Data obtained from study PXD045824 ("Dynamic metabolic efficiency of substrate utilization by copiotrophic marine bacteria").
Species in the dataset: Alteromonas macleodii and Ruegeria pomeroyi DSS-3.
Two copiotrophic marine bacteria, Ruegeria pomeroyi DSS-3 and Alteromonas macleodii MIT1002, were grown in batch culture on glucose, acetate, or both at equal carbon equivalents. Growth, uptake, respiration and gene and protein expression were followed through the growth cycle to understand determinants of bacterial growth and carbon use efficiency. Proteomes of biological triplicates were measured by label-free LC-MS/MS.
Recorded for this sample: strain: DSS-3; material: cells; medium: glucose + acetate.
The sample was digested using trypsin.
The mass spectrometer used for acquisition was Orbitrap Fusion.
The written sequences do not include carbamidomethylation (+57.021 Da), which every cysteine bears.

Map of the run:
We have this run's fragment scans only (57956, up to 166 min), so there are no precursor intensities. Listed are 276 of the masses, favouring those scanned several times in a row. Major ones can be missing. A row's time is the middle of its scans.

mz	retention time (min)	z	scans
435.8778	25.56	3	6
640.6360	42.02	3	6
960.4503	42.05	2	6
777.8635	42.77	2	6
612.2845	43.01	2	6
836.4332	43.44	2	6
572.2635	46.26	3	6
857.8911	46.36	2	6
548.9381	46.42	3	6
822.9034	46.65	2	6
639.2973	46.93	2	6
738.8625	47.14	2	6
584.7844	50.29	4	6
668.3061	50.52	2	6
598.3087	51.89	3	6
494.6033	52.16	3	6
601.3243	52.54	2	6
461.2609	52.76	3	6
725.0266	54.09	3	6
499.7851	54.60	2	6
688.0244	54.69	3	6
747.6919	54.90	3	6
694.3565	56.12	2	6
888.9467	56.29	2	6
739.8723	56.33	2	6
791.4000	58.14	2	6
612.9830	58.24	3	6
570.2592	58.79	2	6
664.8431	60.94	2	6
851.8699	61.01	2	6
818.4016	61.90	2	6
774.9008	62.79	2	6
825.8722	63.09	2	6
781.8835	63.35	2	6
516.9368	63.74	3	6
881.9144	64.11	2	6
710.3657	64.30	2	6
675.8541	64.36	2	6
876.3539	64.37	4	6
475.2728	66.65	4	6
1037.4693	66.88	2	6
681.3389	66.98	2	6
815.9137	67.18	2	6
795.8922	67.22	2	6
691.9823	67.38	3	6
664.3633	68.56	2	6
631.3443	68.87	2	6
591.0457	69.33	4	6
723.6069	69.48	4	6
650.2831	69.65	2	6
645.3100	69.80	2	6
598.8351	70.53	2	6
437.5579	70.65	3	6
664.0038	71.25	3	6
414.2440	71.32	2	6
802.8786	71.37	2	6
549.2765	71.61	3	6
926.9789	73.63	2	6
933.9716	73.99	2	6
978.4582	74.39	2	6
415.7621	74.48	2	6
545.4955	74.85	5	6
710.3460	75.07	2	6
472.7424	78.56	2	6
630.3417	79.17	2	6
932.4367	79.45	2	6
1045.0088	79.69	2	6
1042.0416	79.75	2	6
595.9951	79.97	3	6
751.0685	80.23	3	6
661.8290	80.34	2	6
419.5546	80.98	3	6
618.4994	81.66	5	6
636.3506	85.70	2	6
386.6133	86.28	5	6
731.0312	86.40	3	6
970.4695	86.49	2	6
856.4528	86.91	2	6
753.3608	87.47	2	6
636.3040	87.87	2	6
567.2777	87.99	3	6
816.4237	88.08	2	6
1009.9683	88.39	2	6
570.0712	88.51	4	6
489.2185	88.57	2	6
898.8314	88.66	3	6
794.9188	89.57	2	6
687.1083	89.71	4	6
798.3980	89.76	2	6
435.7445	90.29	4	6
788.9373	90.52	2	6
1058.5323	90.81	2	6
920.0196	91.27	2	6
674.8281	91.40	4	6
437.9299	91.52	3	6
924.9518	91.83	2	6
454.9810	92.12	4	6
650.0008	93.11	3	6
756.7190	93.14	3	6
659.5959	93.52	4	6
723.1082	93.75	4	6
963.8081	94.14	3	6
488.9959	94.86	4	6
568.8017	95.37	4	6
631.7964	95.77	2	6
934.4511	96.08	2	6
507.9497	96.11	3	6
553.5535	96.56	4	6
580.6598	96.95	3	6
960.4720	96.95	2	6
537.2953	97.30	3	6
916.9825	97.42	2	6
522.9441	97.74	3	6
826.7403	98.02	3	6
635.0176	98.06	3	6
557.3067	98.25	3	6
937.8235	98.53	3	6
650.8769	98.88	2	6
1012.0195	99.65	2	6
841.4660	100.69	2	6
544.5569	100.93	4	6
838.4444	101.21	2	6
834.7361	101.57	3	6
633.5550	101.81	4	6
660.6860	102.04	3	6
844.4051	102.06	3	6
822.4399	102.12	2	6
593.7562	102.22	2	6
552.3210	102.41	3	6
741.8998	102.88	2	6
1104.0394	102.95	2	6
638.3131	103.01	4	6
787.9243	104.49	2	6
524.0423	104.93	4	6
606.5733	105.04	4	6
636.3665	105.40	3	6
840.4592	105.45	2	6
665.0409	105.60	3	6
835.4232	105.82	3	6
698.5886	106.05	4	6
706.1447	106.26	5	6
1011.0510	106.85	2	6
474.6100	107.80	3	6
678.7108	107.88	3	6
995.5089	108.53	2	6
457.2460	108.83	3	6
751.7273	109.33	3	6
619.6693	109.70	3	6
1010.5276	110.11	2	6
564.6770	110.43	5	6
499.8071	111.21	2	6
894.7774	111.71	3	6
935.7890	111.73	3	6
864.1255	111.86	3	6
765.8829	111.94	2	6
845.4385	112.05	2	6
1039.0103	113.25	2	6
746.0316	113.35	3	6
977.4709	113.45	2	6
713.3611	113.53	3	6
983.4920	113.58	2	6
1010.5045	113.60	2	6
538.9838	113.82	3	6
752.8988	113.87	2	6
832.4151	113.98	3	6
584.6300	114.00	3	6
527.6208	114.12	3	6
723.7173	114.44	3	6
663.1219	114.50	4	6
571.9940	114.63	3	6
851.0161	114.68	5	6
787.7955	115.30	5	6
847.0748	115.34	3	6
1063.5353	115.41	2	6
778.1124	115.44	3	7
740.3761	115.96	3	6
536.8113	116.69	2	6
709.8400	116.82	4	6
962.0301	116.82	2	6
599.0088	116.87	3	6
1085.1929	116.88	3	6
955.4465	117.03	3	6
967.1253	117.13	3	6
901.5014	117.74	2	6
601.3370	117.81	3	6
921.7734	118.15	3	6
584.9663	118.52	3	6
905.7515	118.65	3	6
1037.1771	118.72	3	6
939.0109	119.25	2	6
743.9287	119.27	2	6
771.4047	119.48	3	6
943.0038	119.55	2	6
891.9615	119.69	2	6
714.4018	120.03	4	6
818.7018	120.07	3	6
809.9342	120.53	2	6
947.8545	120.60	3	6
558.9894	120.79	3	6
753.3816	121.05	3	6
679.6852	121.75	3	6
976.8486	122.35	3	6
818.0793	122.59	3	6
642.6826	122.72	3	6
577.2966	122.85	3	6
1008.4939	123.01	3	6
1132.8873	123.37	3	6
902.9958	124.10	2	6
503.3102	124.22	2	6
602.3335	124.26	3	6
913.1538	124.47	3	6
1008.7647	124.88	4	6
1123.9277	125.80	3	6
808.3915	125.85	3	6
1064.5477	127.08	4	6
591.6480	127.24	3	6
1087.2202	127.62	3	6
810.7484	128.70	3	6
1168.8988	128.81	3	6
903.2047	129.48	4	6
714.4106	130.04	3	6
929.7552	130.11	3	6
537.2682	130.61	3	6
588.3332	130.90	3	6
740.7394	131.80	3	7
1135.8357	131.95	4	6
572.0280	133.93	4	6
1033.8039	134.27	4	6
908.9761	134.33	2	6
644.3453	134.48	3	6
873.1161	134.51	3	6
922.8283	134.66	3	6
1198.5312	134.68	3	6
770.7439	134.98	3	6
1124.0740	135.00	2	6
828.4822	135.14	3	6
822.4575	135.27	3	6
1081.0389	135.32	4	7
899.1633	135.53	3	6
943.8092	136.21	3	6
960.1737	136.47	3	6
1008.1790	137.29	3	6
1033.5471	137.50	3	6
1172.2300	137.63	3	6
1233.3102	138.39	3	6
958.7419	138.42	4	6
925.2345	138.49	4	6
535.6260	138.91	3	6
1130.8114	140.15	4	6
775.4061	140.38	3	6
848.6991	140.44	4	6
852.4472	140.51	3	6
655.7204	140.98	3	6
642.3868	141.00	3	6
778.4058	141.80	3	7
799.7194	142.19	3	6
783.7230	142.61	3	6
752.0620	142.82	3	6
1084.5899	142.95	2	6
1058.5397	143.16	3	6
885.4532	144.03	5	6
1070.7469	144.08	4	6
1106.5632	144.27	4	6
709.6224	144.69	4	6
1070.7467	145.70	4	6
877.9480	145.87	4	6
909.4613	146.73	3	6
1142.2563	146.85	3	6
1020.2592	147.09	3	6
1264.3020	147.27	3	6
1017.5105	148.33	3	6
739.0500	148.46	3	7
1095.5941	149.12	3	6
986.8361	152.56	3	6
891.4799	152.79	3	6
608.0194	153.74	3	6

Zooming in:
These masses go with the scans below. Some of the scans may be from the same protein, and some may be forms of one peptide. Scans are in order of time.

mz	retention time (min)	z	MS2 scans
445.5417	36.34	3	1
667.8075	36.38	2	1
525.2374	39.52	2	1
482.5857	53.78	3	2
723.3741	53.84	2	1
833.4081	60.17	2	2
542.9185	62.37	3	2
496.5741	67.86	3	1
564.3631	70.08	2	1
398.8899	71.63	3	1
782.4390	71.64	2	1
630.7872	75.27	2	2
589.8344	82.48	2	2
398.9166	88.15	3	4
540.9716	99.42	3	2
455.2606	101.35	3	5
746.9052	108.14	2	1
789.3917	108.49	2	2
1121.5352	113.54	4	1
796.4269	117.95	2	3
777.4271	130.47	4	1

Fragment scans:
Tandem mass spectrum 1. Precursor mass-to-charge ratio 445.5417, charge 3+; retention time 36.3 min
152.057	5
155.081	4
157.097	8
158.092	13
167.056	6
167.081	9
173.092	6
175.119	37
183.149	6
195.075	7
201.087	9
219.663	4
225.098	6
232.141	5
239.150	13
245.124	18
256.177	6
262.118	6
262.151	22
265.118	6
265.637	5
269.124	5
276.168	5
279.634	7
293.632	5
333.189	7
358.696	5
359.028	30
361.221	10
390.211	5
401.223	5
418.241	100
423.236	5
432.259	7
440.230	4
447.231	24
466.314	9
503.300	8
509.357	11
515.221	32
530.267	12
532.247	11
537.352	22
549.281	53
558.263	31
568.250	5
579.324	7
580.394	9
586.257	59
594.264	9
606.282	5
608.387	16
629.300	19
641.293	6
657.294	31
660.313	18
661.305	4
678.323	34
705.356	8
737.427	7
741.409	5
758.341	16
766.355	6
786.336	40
Best candidate: ERDNAAEMGVSR (99%)
Protein: Transcriptional regulator, GntR family (SPO2434, Q5LQQ4)
Assignments: y1 = 175.119, y2 = 262.151, y3 = 361.221, y4 = 418.241, y5 = 549.281, y6 = 678.323, b4 = 515.221, b5 = 586.257, b5++ = 293.632, b6 = 657.294, b7 = 786.336, y1-NH3 = 158.092, y2-NH3 = 245.124, y6-H2O = 660.313, b2-NH3 = 269.124, b5-H2O = 568.250, a5 = 558.263, a6 = 629.300, a7 = 758.341, int(GV) = 157.097, int(AE-CO) = 173.092, int(AE) = 201.087

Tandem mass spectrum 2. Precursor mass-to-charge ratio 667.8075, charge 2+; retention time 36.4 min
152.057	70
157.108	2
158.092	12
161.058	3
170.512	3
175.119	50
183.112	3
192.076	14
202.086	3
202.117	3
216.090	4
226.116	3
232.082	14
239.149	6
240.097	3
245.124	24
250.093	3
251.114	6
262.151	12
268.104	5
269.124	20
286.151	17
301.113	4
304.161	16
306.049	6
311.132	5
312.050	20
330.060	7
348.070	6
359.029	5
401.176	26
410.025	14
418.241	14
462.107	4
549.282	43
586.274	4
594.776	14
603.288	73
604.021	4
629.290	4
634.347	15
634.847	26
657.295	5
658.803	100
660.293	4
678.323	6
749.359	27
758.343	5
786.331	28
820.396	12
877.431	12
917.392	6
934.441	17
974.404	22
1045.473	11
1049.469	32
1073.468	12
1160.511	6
The same neutral mass as scan 1, at another charge and at about the same time. The peaks in common include scan 1's b6, b7, y1, y2, y4, y5 and y6.
Best candidate: ERDNAAEMGVSR (99%)
Protein: Transcriptional regulator, GntR family (SPO2434, Q5LQQ4)
Assignments: y1 = 175.119, y2 = 262.151, y4 = 418.241, y5 = 549.282, y6 = 678.323, y7 = 749.359, y8 = 820.396, y9 = 934.441, y10 = 1049.469, y11++ = 603.288, b2 = 286.151, b3 = 401.176, b6 = 657.295, b7 = 786.331, b9 = 974.404, b10 = 1073.468, y1-H2O = 157.108, y1-NH3 = 158.092, y2-NH3 = 245.124, y11-NH3++ = 594.776, b2-NH3 = 269.124, a7 = 758.343, a10 = 1045.473, parent-H2O++ = 658.803, int(DNA) = 301.113

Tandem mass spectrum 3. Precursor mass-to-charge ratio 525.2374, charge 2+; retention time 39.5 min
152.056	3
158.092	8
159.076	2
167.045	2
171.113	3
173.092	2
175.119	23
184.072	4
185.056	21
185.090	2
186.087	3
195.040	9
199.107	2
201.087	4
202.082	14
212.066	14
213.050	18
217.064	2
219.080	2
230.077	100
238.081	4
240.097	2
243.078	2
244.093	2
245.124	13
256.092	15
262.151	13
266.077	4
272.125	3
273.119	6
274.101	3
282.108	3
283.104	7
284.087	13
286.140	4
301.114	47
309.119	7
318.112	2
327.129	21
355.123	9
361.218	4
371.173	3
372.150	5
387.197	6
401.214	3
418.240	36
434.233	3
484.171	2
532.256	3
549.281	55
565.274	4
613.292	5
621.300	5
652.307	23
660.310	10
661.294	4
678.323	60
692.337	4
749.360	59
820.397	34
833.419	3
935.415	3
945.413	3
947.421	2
Against scan 2, this peptide measures about 285.14 Da lighter. Shared peaks include scan 2's y1, y2, y4, y5, y6, y7 and y8. Moved by the same mass: scan 2's b6 to 372.150 (b4 here).
Best candidate: DNAAEMGVSR (99%)
Protein: Transcriptional regulator, GntR family (SPO2434, Q5LQQ4)
Assignments: y1 = 175.119, y2 = 262.151, y3 = 361.218, y4 = 418.240, y5 = 549.281, y6 = 678.323, y7 = 749.360, y8 = 820.397, b2 = 230.077, b3 = 301.114, b4 = 372.150, y1-NH3 = 158.092, y2-NH3 = 245.124, y4-NH3 = 401.214, y5-NH3 = 532.256, y6-H2O = 660.310, y6-NH3 = 661.294, b2-H2O = 212.066, b2-NH3 = 213.050, b3-H2O = 283.104, b3-NH3 = 284.087, b4-NH3 = 355.123, b5-NH3 = 484.171, a2 = 202.082, a3 = 273.119, int(AE-CO) = 173.092, int(NA) = 186.087, int(AE) = 201.087, int(AAE) = 272.125, int(EMG) = 318.112
Probably mixed in: LGDAAGAGSAMK, charge 2, m/z 524.76; its peaks: b2 = 171.113, b3 = 286.140, b8 = 613.292, y7 = 621.300, y8 = 692.337

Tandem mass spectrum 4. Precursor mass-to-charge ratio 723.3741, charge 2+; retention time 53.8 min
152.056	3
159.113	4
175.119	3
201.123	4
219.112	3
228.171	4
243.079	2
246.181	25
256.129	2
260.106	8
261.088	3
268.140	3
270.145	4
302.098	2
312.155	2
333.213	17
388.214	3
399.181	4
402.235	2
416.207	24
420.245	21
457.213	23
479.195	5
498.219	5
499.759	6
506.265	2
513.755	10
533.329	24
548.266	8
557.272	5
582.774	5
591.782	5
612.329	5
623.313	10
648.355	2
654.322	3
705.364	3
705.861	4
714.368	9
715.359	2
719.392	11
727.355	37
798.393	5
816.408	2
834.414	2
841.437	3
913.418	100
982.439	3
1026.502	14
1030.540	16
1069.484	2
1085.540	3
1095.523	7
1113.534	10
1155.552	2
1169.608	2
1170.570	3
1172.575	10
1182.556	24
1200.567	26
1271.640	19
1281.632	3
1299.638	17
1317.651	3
Best candidate: MQRPVDADISSVK (99%)
Protein: AMP-binding enzyme (SPO3003, Q5LP47)
Assignments: y2 = 246.181, y3 = 333.213, y4 = 420.245, y5 = 533.329, y6 = 648.355, y7 = 719.392, y8 = 834.414, y10 = 1030.540, b2 = 260.106, b3 = 416.207, b5 = 612.329, b6 = 727.355, b7 = 798.393, b8 = 913.418, b8++ = 457.213, b9 = 1026.502, b9++ = 513.755, b10 = 1113.534, b10++ = 557.272, b11 = 1200.567, b12 = 1299.638, y2-H2O = 228.171, y4-H2O = 402.235, y8-H2O = 816.408, y11-NH3 = 1169.608, b2-NH3 = 243.079, b3-NH3 = 399.181, b10-H2O = 1095.523, b10-H2O++ = 548.266, b11-H2O = 1182.556, b11-H2O++ = 591.782, b12-H2O = 1281.632, a3 = 388.214, a10 = 1085.540, a11 = 1172.575, a12 = 1271.640, parent-H2O++ = 714.368, int(IS) = 201.123, int(DAD) = 302.098, int(PVD) = 312.155, int(PVDAD) = 498.219

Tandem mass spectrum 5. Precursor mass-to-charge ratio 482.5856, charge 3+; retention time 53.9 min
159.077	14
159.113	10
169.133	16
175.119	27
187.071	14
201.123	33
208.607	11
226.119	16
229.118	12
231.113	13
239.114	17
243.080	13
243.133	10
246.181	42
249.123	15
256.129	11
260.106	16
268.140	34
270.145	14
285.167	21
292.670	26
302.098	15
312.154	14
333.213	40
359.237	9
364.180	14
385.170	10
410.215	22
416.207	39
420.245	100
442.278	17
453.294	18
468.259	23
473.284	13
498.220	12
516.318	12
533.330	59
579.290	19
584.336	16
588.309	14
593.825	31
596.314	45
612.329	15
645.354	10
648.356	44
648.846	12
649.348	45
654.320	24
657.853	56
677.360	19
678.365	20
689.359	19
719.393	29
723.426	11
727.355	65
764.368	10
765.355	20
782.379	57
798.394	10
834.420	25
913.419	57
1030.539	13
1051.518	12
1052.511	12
The same neutral mass as scan 4, in a different charge state and at about the same time. Recurring here: that scan's y2, y3, y4, y5, y6, y7, y8 and y10.
Best candidate: MQRPVDADISSVK (99%)
Protein: AMP-binding enzyme (SPO3003, Q5LP47)
Assignments: y2 = 246.181, y3 = 333.213, y4 = 420.245, y5 = 533.330, y6 = 648.356, y7 = 719.393, y8 = 834.420, y10 = 1030.539, y11++ = 593.825, y12++ = 657.853, b2 = 260.106, b3 = 416.207, b3++ = 208.607, b5 = 612.329, b6 = 727.355, b6++ = 364.180, b7 = 798.394, b8 = 913.419, y12-H2O++ = 648.846, b2-NH3 = 243.080, a5 = 584.336, int(DA-CO) = 159.077, int(DA) = 187.071, int(IS) = 201.123, int(DI) = 229.118, int(QR) = 285.167, int(DAD) = 302.098, int(PVD) = 312.154, int(RPVD) = 468.259, int(PVDAD) = 498.220

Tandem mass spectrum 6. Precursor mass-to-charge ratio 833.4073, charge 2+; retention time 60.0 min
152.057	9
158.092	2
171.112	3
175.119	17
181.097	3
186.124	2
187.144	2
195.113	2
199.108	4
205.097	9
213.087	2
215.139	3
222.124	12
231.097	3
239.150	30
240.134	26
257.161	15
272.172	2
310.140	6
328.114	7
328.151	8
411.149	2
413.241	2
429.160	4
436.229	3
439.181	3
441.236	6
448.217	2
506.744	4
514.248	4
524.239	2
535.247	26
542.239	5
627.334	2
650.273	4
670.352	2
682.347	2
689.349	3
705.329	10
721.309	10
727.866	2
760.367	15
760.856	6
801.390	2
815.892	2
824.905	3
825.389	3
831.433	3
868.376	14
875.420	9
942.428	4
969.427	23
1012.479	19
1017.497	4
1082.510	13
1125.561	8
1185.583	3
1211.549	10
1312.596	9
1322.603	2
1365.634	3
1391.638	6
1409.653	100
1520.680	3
Best candidate: KQPTELTFADSTGDR (99%)
Protein: AMP-binding enzyme (SPO3003, Q5LP47)
Assignments: y1 = 175.119, y4 = 448.217, y5 = 535.247, y6 = 650.273, y7 = 721.309, y8 = 868.376, y9 = 969.427, y10 = 1082.510, y11 = 1211.549, y12 = 1312.596, y13 = 1409.653, y13++ = 705.329, b2 = 257.161, y1-NH3 = 158.092, y13-H2O = 1391.638, y14-NH3 = 1520.680, b2-H2O = 239.150, b2-NH3 = 240.134, int(PT-CO) = 171.112, int(PT-H2O) = 181.097, int(LT-CO) = 187.144, int(PT) = 199.108, int(TE-H2O) = 213.087, int(LT) = 215.139, int(TE) = 231.097, int(PTE-H2O) = 310.140, int(PTE) = 328.151, int(PTEL) = 441.236, int(PTELTF) = 689.349

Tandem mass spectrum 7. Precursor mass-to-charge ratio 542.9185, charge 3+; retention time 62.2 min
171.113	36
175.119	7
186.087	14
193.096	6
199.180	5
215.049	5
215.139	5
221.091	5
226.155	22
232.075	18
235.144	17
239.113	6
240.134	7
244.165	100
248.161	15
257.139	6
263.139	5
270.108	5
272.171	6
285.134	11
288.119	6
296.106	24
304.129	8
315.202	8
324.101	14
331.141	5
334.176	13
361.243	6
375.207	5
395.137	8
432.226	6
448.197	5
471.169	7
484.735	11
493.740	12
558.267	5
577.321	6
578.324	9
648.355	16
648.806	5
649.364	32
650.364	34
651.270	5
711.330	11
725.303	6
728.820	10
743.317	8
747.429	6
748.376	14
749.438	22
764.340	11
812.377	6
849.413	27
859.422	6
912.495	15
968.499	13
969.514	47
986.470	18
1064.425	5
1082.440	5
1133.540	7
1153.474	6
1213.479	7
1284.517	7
Best candidate: VACYFHTGGTTGMPK (99%)
Protein: AMP-binding enzyme (SPO3003, Q5LP47)
Assignments: y2 = 244.165, y3 = 375.207, y4 = 432.226, y9 = 849.413, y10 = 986.470, y10++ = 493.740, y11 = 1133.540, y12++ = 648.806, y13++ = 728.820, y14++ = 764.340, b2 = 171.113, b3 = 331.141, y2-H2O = 226.155, y10-H2O++ = 484.735, y11-H2O++ = 558.267, int(ACY) = 395.137, int(YFH) = 448.197, int(CYF) = 471.169

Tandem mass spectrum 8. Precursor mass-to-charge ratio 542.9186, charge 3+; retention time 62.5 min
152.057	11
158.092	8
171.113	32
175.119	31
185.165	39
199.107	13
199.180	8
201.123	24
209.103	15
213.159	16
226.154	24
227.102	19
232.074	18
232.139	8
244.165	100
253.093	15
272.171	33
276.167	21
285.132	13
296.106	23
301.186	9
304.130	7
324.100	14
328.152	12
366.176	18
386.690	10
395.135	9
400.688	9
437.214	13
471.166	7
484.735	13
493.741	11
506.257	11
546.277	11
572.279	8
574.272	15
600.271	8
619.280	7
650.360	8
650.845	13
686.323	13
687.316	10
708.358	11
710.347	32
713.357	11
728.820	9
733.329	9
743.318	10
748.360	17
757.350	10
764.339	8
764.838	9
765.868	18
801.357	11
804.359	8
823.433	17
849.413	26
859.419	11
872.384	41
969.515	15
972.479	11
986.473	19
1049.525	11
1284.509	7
Same precursor as scan 7 and at about the same time. Shared peaks include scan 7's b2, y2, y9, y10, y10++, y13++ and y14++.
Best candidate: VACYFHTGGTTGMPK (90%)
Protein: AMP-binding enzyme (SPO3003, Q5LP47)
Assignments: y2 = 244.165, y8 = 748.360, y9 = 849.413, y10 = 986.473, y10++ = 493.741, y13++ = 728.820, y14++ = 764.339, b2 = 171.113, y2-H2O = 226.154, y8-NH3++ = 366.176, y10-H2O++ = 484.735, int(ACY) = 395.135, int(CYF) = 471.166, y14++ 13C = 764.838
Probably mixed in: LVADNSFYR, charge 2, m/z 542.77; its peaks: y1 = 175.119, b2 = 213.159, y4 = 572.279, y5 = 686.323, y6 = 801.357, y7 = 872.384

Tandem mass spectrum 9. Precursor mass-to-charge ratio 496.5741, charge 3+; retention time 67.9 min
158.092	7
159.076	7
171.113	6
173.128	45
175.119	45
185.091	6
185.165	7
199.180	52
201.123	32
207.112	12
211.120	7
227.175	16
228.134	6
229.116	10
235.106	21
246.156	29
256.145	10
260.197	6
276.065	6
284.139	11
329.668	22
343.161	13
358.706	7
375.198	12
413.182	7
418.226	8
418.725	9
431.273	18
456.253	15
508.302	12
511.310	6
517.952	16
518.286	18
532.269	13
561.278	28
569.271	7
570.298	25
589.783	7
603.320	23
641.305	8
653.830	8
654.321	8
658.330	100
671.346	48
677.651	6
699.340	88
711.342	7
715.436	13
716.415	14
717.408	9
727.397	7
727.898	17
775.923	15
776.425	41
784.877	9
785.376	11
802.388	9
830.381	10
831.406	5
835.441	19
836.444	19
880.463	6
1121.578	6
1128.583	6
Best candidate: ARVENEMPWEAR (99%)
Protein: AMP-binding enzyme (SPO3003, Q5LP47)
Assignments: y1 = 175.119, y2 = 246.156, y3 = 375.198, y4 = 561.278, y5 = 658.330, y5++ = 329.668, b4 = 456.253, b5 = 570.298, b6 = 699.340, b7 = 830.381, y1-NH3 = 158.092, y5-NH3 = 641.305, b2-NH3 = 211.120, a6 = 671.346, a7 = 802.388, int(VEN) = 343.161, int(PWE) = 413.182

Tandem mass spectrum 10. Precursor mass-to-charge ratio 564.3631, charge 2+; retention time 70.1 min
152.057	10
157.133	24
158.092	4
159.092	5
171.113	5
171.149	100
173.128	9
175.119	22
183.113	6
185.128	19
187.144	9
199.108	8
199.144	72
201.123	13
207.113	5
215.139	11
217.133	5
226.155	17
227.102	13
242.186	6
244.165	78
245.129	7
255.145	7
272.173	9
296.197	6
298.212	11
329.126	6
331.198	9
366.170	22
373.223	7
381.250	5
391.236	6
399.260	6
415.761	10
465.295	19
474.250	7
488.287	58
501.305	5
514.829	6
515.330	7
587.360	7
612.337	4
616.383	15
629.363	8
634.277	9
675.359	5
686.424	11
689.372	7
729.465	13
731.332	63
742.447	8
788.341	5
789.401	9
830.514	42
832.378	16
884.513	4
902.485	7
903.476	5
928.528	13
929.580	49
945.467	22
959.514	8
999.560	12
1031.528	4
Best candidate: VVVTLKPFPK (99%)
Protein: AMP-binding enzyme (SPO3003, Q5LP47)
Assignments: y2 = 244.165, y3 = 391.236, y4 = 488.287, y5 = 616.383, y6 = 729.465, y7 = 830.514, y7++ = 415.761, y8 = 929.580, y8++ = 465.295, y9++ = 514.829, b2 = 199.144, b3 = 298.212, b4 = 399.260, y2-H2O = 226.155, y3-H2O = 373.223, b4-H2O = 381.250, a2 = 171.149, int(VT-CO) = 173.128, int(VT-H2O) = 183.113, int(TL-CO) = 187.144, int(VT) = 201.123, int(TL) = 215.139, int(PF-CO) = 217.133, int(LK) = 242.186, int(PF) = 245.129, y9++ 13C = 515.330

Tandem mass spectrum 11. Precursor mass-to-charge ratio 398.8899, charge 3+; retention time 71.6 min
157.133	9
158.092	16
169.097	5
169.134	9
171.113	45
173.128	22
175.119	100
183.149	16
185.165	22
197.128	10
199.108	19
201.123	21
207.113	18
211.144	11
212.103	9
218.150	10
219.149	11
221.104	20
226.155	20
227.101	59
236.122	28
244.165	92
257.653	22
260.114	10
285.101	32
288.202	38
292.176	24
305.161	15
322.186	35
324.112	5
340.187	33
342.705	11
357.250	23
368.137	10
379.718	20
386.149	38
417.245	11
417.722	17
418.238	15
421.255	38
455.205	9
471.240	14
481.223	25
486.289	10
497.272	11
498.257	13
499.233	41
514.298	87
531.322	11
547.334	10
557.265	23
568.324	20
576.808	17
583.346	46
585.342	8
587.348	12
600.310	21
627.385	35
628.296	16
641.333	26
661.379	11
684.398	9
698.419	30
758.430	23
Best candidate: HM[Oxidation]TILPELPK (99%)
Protein: AMP-binding enzyme (SPO3003, Q5LP47)
Assignments: y2 = 244.165, y3 = 357.250, y4 = 486.289, y5 = 583.346, y5++ = 292.176, b2 = 285.101, b3 = 386.149, b4 = 499.233, y2-H2O = 226.155, b2-CH4SO = 221.104, b3-H2O = 368.137, b4-H2O = 481.223, a4 = 471.240, int(LPE) = 340.187

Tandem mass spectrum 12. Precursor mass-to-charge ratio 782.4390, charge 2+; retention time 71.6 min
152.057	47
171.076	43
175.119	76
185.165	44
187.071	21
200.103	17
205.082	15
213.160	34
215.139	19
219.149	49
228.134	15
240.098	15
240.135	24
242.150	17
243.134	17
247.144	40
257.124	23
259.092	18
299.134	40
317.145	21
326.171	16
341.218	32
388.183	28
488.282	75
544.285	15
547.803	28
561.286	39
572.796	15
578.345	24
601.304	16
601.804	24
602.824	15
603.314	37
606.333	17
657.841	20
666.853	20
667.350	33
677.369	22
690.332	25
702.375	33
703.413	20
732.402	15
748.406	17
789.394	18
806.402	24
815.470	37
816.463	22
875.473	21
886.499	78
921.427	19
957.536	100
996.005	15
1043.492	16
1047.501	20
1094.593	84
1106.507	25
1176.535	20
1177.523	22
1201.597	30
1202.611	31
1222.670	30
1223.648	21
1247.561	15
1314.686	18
Best candidate: VLQQHAALVDAIER isolated at M+1 (99%)
Protein: Transcriptional regulator, GntR family (SPO2434, Q5LQQ4)
Assignments: y1 = 175.119, y4 = 488.282, y5 = 603.314, y6 = 702.375, y7 = 815.470, y8 = 886.499, y9 = 957.536, y10 = 1094.593, y10++ = 547.803, y11 = 1222.670, y13++ = 732.402, b2 = 213.160, b3 = 341.218, b5 = 606.333, b6 = 677.369, b7 = 748.406, y11-H2O++ = 602.824, y12-H2O++ = 666.853, y12-NH3++ = 667.350, a2 = 185.165, int(DA) = 187.071, int(IE-CO) = 215.139, int(LQ) = 242.150, int(IE) = 243.134, int(QQ) = 257.124

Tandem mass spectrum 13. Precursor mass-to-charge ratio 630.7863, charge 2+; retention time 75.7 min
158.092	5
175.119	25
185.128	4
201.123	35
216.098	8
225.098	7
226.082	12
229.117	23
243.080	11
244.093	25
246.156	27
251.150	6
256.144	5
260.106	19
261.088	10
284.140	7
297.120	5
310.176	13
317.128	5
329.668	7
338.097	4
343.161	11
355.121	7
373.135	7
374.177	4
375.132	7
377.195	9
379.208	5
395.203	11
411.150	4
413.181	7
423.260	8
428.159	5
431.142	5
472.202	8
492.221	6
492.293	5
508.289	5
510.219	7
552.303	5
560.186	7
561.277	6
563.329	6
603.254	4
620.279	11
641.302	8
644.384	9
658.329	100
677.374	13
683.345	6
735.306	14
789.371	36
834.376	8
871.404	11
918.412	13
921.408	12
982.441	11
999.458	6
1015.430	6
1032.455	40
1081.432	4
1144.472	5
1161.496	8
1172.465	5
Against scan 9, the neutral mass is about 227.14 Da lighter. Shared peaks include scan 9's y1, y2, y4, y5 and y5++. Shifted by that mass: scan 9's b4 to 229.117 (b2 here), b5 to 343.161 (b3 here), b6 to 472.202 (b4 here).
Best candidate: VENEMPWEAR (99%)
Protein: AMP-binding enzyme (SPO3003, Q5LP47)
Assignments: y1 = 175.119, y2 = 246.156, y4 = 561.277, y5 = 658.329, y5++ = 329.668, y6 = 789.371, y7 = 918.412, y8 = 1032.455, y9 = 1161.496, b2 = 229.117, b3 = 343.161, b4 = 472.202, y1-NH3 = 158.092, y5-NH3 = 641.302, y9-NH3 = 1144.472, a2 = 201.123, int(EN-CO) = 216.098, int(EN-H2O) = 226.082, int(EM-H2O) = 243.080, int(EN) = 244.093, int(PW-CO) = 256.144, int(EM) = 261.088, int(PW) = 284.140, int(ENE-H2O) = 355.121, int(ENE) = 373.135, int(NEM) = 375.132, int(PWE) = 413.181

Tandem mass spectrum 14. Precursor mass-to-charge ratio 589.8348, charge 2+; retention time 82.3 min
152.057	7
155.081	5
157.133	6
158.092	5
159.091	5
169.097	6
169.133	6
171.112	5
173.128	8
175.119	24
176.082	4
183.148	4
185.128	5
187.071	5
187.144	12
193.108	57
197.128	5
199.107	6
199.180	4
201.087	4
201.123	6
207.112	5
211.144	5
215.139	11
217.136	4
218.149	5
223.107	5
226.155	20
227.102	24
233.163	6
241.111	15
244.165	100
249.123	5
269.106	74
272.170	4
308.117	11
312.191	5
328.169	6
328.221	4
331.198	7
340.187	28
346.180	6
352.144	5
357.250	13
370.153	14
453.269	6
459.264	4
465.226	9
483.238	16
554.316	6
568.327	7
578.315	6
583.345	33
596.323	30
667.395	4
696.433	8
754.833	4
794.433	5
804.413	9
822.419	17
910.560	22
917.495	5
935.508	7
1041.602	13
Relative to scan 11, this peptide measures about 15.99 Da lighter. Shared peaks include scan 11's y2, y3 and y5. Moved by the same mass: that scan's b2 to 269.106, b3 to 370.153, b4 to 483.238.
Best candidate: HMTILPELPK (99%)
Protein: AMP-binding enzyme (SPO3003, Q5LP47)
Assignments: y2 = 244.165, y3 = 357.250, y5 = 583.345, y6 = 696.433, y8 = 910.560, y9 = 1041.602, b2 = 269.106, b3 = 370.153, b4 = 483.238, b5 = 596.323, b7 = 822.419, b8 = 935.508, y2-H2O = 226.155, b3-H2O = 352.144, b4-H2O = 465.226, b5-H2O = 578.315, b7-H2O = 804.413, b8-H2O = 917.495, a2 = 241.111, a5 = 568.327, int(LP-CO) = 183.148, int(TI-CO) = 187.144, int(TI-H2O) = 197.128, int(PE-CO) = 199.107, int(LP) = 211.144, int(TI) = 215.139, int(PE) = 227.102, int(MTI-H2O) = 328.169, int(TIL) = 328.221, int(LPE) = 340.187, int(MTI) = 346.180, int(ILPE) = 453.269, int(MTIL) = 459.264

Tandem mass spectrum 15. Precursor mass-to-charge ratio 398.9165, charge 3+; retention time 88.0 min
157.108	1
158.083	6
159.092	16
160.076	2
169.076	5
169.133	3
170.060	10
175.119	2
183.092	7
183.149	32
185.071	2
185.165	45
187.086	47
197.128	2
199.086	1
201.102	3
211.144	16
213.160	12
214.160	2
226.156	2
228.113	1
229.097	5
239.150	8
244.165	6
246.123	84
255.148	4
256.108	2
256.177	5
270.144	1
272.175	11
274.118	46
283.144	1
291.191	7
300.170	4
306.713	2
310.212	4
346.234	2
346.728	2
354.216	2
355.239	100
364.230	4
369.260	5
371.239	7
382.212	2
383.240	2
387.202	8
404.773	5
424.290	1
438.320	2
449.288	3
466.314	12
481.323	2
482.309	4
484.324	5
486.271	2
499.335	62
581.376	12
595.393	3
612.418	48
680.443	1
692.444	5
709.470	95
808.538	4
Best candidate: SWIVPLVRPK (99%)
Protein: AMP-binding enzyme (SPO3003, Q5LP47)
Assignments: y2 = 244.165, y4 = 499.335, y5 = 612.418, y5++ = 306.713, y6 = 709.470, y6++ = 355.239, y7 = 808.538, y7++ = 404.773, b2 = 274.118, b3 = 387.202, b4 = 486.271, y2-H2O = 226.156, y3-NH3 = 383.240, y4-H2O = 481.323, y4-NH3 = 482.309, y5-NH3 = 595.393, y6-NH3 = 692.444, y6-NH3++ = 346.728, b2-H2O = 256.108, a2 = 246.123, int(VP-CO) = 169.133, int(PL-CO) = 183.149, int(IV-CO) = 185.165, int(VP) = 197.128, int(PL) = 211.144, int(IV) = 213.160, int(VR) = 256.177, int(WI-CO) = 272.175, int(WI) = 300.170, int(IVP) = 310.212, int(LVR) = 369.260, int(PLVR) = 466.314, Imm-W = 159.092

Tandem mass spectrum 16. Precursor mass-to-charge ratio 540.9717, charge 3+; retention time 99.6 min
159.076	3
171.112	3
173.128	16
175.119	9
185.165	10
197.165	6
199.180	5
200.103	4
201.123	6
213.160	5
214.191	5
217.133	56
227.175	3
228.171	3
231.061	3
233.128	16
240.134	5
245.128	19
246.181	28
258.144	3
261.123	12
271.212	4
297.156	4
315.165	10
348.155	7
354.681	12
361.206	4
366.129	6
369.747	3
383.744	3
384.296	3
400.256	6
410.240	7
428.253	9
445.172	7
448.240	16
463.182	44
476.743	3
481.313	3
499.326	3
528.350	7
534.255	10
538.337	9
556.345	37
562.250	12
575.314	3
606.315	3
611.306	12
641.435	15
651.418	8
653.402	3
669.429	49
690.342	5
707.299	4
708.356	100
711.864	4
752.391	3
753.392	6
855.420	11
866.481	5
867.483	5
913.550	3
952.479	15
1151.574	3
Best candidate: KIGSIGIPFPYSDVK (99%)
Protein: AMP-binding enzyme (SPO3003, Q5LP47)
Assignments: y2 = 246.181, y3 = 361.206, y4 = 448.240, y5 = 611.306, y6 = 708.356, y6++ = 354.681, y7 = 855.420, y8 = 952.479, y8++ = 476.743, b5 = 499.326, b6 = 556.345, b7 = 669.429, b8++ = 383.744, b9 = 913.550, y2-H2O = 228.171, y6-H2O = 690.342, b5-H2O = 481.313, b6-H2O = 538.337, b7-H2O = 651.418, a2 = 214.191, a3 = 271.212, a6 = 528.350, a7 = 641.435, int(IG) = 171.112, int(SI-CO) = 173.128, int(SI) = 201.123, int(PF-CO) = 217.133, int(PY-CO) = 233.128, int(IGS-H2O) = 240.134, int(PF) = 245.128, int(IGS) = 258.144, int(PY) = 261.123, int(GSIG) = 315.165, int(PYS) = 348.155, int(YSD) = 366.129, int(PYSD) = 463.182, int(PYSDV) = 562.250, int(PFPYSD) = 707.299

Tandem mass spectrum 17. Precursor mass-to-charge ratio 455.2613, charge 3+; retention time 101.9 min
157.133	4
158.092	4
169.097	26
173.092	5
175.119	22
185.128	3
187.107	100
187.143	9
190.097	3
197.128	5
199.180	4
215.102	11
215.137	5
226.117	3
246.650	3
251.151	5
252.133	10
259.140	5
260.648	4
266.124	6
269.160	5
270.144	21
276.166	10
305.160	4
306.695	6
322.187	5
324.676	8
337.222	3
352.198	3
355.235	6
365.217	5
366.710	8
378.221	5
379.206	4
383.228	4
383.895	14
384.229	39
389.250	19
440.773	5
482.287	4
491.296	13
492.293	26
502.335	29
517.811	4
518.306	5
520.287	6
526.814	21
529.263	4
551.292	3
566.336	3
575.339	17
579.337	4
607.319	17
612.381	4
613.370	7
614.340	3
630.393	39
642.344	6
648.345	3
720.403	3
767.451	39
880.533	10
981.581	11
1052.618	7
Best candidate: DVPATLHQLLTR (99%)
Protein: AMP-binding enzyme (SPO3003, Q5LP47)
Assignments: y1 = 175.119, y2 = 276.166, y3 = 389.250, y4 = 502.335, y5 = 630.393, y6 = 767.451, y6++ = 384.229, y7 = 880.533, y7++ = 440.773, y8 = 981.581, y8++ = 491.296, y9 = 1052.618, y9++ = 526.814, y10++ = 575.339, y10+++ = 383.895, b2 = 215.102, y1-NH3 = 158.092, y2-NH3 = 259.140, y5-H2O = 612.381, y5-NH3 = 613.370, y5-H2O++ = 306.695, y8-H2O++ = 482.287, y9-H2O++ = 517.811, y10-H2O++ = 566.336, a2 = 187.107, int(PA) = 169.097, int(AT) = 173.092, int(TL-CO) = 187.143, int(VP) = 197.128, int(TL) = 215.137, int(LH) = 251.151, int(PAT-H2O) = 252.133, int(HQ) = 266.124, int(PAT) = 270.144, int(TLH) = 352.198, int(QLL) = 355.235, int(LHQ) = 379.206, int(PATL) = 383.228, int(PATLH) = 520.287, int(PATLHQ) = 648.345
Probably mixed in: AKEAEILDGLFR, charge 3, m/z 454.59; its peaks: y2 = 322.187, y4 = 492.293, b5 = 529.263, y5 = 607.319, b6 = 642.344, y6 = 720.403

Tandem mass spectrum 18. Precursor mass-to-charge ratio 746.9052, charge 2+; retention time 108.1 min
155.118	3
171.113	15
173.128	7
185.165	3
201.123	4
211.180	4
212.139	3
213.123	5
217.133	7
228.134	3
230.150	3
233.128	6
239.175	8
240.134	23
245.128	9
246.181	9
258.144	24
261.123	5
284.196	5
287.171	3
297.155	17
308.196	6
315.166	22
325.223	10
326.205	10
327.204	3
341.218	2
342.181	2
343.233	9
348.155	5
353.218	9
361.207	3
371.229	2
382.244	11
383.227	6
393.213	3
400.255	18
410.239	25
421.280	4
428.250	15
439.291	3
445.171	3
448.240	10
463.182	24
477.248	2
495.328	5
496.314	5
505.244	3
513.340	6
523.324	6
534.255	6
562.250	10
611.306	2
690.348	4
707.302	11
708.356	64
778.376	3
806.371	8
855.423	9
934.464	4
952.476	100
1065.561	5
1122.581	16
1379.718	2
Relative to scan 16, the neutral mass is about 128.10 Da lighter. The peaks in common include scan 16's y2, y3, y4, y5, y6, y7 and y8. Moved by the same mass: scan 16's b5 to 371.229 (b4 here), b6 to 428.250 (b5 here).
Best candidate: IGSIGIPFPYSDVK (99%)
Protein: AMP-binding enzyme (SPO3003, Q5LP47)
Assignments: y2 = 246.181, y3 = 361.207, y4 = 448.240, y5 = 611.306, y6 = 708.356, y7 = 855.423, y8 = 952.476, y9 = 1065.561, y10 = 1122.581, y13 = 1379.718, b2 = 171.113, b3 = 258.144, b4 = 371.229, b5 = 428.250, y6-H2O = 690.348, y8-H2O = 934.464, b3-H2O = 240.134, b4-H2O = 353.218, b5-H2O = 410.239, b6-H2O = 523.324, a3 = 230.150, a4 = 343.233, a5 = 400.255, int(SI-CO) = 173.128, int(SI) = 201.123, int(PF-CO) = 217.133, int(PY-CO) = 233.128, int(PF) = 245.128, int(PY) = 261.123, int(IGI) = 284.196, int(GSIG) = 315.166, int(PFP) = 342.181, int(PYS) = 348.155, int(PYSD) = 463.182, int(PFPY) = 505.244, int(PYSDV) = 562.250, int(PFPYSD) = 707.302

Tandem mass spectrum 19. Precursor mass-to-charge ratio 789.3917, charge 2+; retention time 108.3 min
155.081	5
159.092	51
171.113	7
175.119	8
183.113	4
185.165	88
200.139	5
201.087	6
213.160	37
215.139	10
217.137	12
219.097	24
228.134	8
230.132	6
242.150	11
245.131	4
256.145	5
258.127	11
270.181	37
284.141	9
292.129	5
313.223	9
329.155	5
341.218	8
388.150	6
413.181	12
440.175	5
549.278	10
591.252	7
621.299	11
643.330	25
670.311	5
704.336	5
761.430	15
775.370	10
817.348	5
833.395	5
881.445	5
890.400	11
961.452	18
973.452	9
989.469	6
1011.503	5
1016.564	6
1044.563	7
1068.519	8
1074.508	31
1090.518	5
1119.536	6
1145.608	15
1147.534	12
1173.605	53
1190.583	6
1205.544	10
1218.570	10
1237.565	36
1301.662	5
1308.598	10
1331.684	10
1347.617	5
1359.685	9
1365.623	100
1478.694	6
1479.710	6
Best candidate: VLGAYTRPWEWAE (99%)
Protein: AMP-binding enzyme (SPO3003, Q5LP47)
Assignments: y2 = 219.097, y6 = 817.348, y7 = 973.452, y8 = 1074.508, y9 = 1237.565, y10 = 1308.598, y11 = 1365.623, y12 = 1478.694, b2 = 213.160, b3 = 270.181, b4 = 341.218, b7 = 761.430, b9 = 1044.563, b10 = 1173.605, b11 = 1359.685, y2-H2O = 201.087, y11-H2O = 1347.617, a2 = 185.165, a4 = 313.223, a9 = 1016.564, a10 = 1145.608, a11 = 1331.684, int(LG) = 171.113, int(LGA) = 242.150, int(PW-CO) = 256.145, int(PW) = 284.141, int(GAY) = 292.129, int(PWE) = 413.181, Imm-W = 159.092

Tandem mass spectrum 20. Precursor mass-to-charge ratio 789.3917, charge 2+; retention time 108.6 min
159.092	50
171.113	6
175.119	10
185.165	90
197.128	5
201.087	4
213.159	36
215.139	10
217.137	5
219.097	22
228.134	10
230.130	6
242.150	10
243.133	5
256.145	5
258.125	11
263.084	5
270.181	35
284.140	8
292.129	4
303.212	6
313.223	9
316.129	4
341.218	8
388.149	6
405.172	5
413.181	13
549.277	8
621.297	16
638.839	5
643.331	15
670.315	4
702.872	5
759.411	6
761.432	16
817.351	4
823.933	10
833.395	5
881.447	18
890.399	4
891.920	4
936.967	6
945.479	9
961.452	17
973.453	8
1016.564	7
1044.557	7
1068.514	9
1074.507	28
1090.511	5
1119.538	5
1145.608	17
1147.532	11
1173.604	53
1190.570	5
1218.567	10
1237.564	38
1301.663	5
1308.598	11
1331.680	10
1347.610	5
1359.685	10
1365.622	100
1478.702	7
The same precursor as scan 19 and at about the same time. The peaks in common include that scan's y2, y6, y7, y8, y9, y10, y11 and y12.
Best candidate: VLGAYTRPWEWAE (99%)
Protein: AMP-binding enzyme (SPO3003, Q5LP47)
Assignments: y2 = 219.097, y3 = 405.172, y6 = 817.351, y7 = 973.453, y8 = 1074.507, y9 = 1237.564, y10 = 1308.598, y11 = 1365.622, y12 = 1478.702, b2 = 213.159, b3 = 270.181, b4 = 341.218, b7 = 761.432, b9 = 1044.557, b10 = 1173.604, b11 = 1359.685, y2-H2O = 201.087, y11-H2O = 1347.610, a2 = 185.165, a4 = 313.223, a9 = 1016.564, a10 = 1145.608, a11 = 1331.680, int(LG) = 171.113, int(WA-CO) = 230.130, int(LGA) = 242.150, int(PW-CO) = 256.145, int(WA) = 258.125, int(PW) = 284.140, int(GAY) = 292.129, int(WE) = 316.129, int(PWE) = 413.181, Imm-W = 159.092

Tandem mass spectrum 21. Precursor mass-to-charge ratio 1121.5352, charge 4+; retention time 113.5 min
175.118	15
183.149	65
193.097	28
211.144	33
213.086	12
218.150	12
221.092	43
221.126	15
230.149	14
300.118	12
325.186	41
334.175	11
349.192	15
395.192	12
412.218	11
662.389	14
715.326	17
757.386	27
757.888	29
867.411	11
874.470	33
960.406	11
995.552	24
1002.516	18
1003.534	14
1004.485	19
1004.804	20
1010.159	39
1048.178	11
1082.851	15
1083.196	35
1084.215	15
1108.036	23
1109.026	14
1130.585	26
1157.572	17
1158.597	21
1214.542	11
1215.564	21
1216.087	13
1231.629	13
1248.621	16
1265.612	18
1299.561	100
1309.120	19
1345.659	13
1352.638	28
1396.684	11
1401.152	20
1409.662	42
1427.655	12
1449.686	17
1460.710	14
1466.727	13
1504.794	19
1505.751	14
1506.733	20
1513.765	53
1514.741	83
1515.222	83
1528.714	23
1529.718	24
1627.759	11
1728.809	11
Best candidate: unidentified

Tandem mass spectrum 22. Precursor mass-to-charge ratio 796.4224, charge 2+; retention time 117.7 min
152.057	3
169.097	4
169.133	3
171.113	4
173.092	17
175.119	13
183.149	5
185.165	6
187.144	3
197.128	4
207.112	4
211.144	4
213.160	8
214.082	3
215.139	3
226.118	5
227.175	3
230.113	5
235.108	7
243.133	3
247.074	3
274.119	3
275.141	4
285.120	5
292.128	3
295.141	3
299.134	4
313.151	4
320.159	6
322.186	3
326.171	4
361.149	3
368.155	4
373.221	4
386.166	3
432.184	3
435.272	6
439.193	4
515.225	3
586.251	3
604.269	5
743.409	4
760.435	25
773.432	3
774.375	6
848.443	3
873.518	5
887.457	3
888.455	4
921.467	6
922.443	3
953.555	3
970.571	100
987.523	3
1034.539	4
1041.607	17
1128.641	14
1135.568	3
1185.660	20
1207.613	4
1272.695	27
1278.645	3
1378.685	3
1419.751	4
Best candidate: TAFSGSAPLPVELFR (90%)
Protein: AMP-binding enzyme (SPO3003, Q5LP47)
Assignments: y1 = 175.119, y2 = 322.186, y3 = 435.272, y6 = 760.435, y7 = 873.518, y8 = 970.571, y9 = 1041.607, y10 = 1128.641, y11 = 1185.660, y12 = 1272.695, y13 = 1419.751, b2 = 173.092, b3 = 320.159, y6-NH3 = 743.409, b7-H2O = 604.269, int(AP) = 169.097, int(PV-CO) = 169.133, int(PL-CO) = 183.149, int(PV) = 197.128, int(FS-CO) = 207.112, int(PL) = 211.144, int(EL-CO) = 215.139, int(FS) = 235.108, int(EL) = 243.133, int(FSG-H2O) = 274.119, int(FSG) = 292.128, int(GSAP) = 313.151, int(PVE) = 326.171

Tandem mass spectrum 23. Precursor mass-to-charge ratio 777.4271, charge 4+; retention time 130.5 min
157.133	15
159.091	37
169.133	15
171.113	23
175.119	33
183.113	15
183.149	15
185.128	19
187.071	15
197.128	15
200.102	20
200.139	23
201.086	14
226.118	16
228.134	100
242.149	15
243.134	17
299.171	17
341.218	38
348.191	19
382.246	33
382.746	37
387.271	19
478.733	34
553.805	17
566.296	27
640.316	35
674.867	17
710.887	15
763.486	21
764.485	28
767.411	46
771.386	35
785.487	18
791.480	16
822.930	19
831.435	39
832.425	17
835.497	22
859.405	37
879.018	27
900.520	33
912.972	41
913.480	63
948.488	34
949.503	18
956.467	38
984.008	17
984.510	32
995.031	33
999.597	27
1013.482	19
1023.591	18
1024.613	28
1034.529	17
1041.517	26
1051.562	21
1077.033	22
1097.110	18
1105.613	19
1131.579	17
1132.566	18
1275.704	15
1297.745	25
Best candidate: IAYVAELLPVDRPLIWQIGPPQGCAAQK isolated at M+3 (60%)
Protein: Uncharacterized protein (SPO1997, Q5LRX4), if the peptide is right
Assignments: y8 = 859.405, y9 = 956.467, y9++ = 478.733, y10 = 1013.482, b2 = 185.128, b3 = 348.191, b13-NH3++ = 710.887, a2 = 157.133, Imm-W = 159.091

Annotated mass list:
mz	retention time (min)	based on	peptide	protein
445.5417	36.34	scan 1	ERDNAAEMGVSR	Transcriptional regulator, GntR family (Q5LQQ4)
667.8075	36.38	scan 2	ERDNAAEMGVSR	Transcriptional regulator, GntR family (Q5LQQ4)
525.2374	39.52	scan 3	DNAAEMGVSR	Transcriptional regulator, GntR family (Q5LQQ4)
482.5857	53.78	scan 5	MQRPVDADISSVK	AMP-binding enzyme (Q5LP47)
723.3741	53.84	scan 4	MQRPVDADISSVK	AMP-binding enzyme (Q5LP47)
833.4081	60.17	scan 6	KQPTELTFADSTGDR	AMP-binding enzyme (Q5LP47)
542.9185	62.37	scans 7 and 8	VACYFHTGGTTGMPK	AMP-binding enzyme (Q5LP47)
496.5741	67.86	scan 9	ARVENEMPWEAR	AMP-binding enzyme (Q5LP47)
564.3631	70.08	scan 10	VVVTLKPFPK	AMP-binding enzyme (Q5LP47)
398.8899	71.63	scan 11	HM[Oxidation]TILPELPK	AMP-binding enzyme (Q5LP47)
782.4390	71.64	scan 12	VLQQHAALVDAIER isolated at M+1	Transcriptional regulator, GntR family (Q5LQQ4)
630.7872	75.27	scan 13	VENEMPWEAR	AMP-binding enzyme (Q5LP47)
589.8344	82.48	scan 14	HMTILPELPK	AMP-binding enzyme (Q5LP47)
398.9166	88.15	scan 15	SWIVPLVRPK	AMP-binding enzyme (Q5LP47)
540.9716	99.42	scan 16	KIGSIGIPFPYSDVK	AMP-binding enzyme (Q5LP47)
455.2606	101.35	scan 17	DVPATLHQLLTR	AMP-binding enzyme (Q5LP47)
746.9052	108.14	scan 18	IGSIGIPFPYSDVK	AMP-binding enzyme (Q5LP47)
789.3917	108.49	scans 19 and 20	VLGAYTRPWEWAE	AMP-binding enzyme (Q5LP47)
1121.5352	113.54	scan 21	unassigned	-
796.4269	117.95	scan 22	TAFSGSAPLPVELFR	AMP-binding enzyme (Q5LP47)
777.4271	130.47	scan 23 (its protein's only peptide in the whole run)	IAYVAELLPVDRPLIWQIGPPQGCAAQK isolated at M+3 (uncertain)	Uncharacterized protein (Q5LRX4), if the peptide is right (rests on one peptide)

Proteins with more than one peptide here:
- Scans 1, 2, 3 and 12: 3 peptides of Transcriptional regulator, GntR family (SPO2434, Q5LQQ4). These scans cover residues 41-52 and 183-196 of its 235 residues.
- Scans 4, 5, 6, 7, 8, 9, 10, 11, 13, 14, 15, 16, 17, 18, 19, 20 and 22: 13 peptides of AMP-binding enzyme (SPO3003, Q5LP47). These scans cover residues 10-33, 132-141, 175-184, 205-234, 327-354, 387-401, 547-556 and 617-629 of its 629 residues.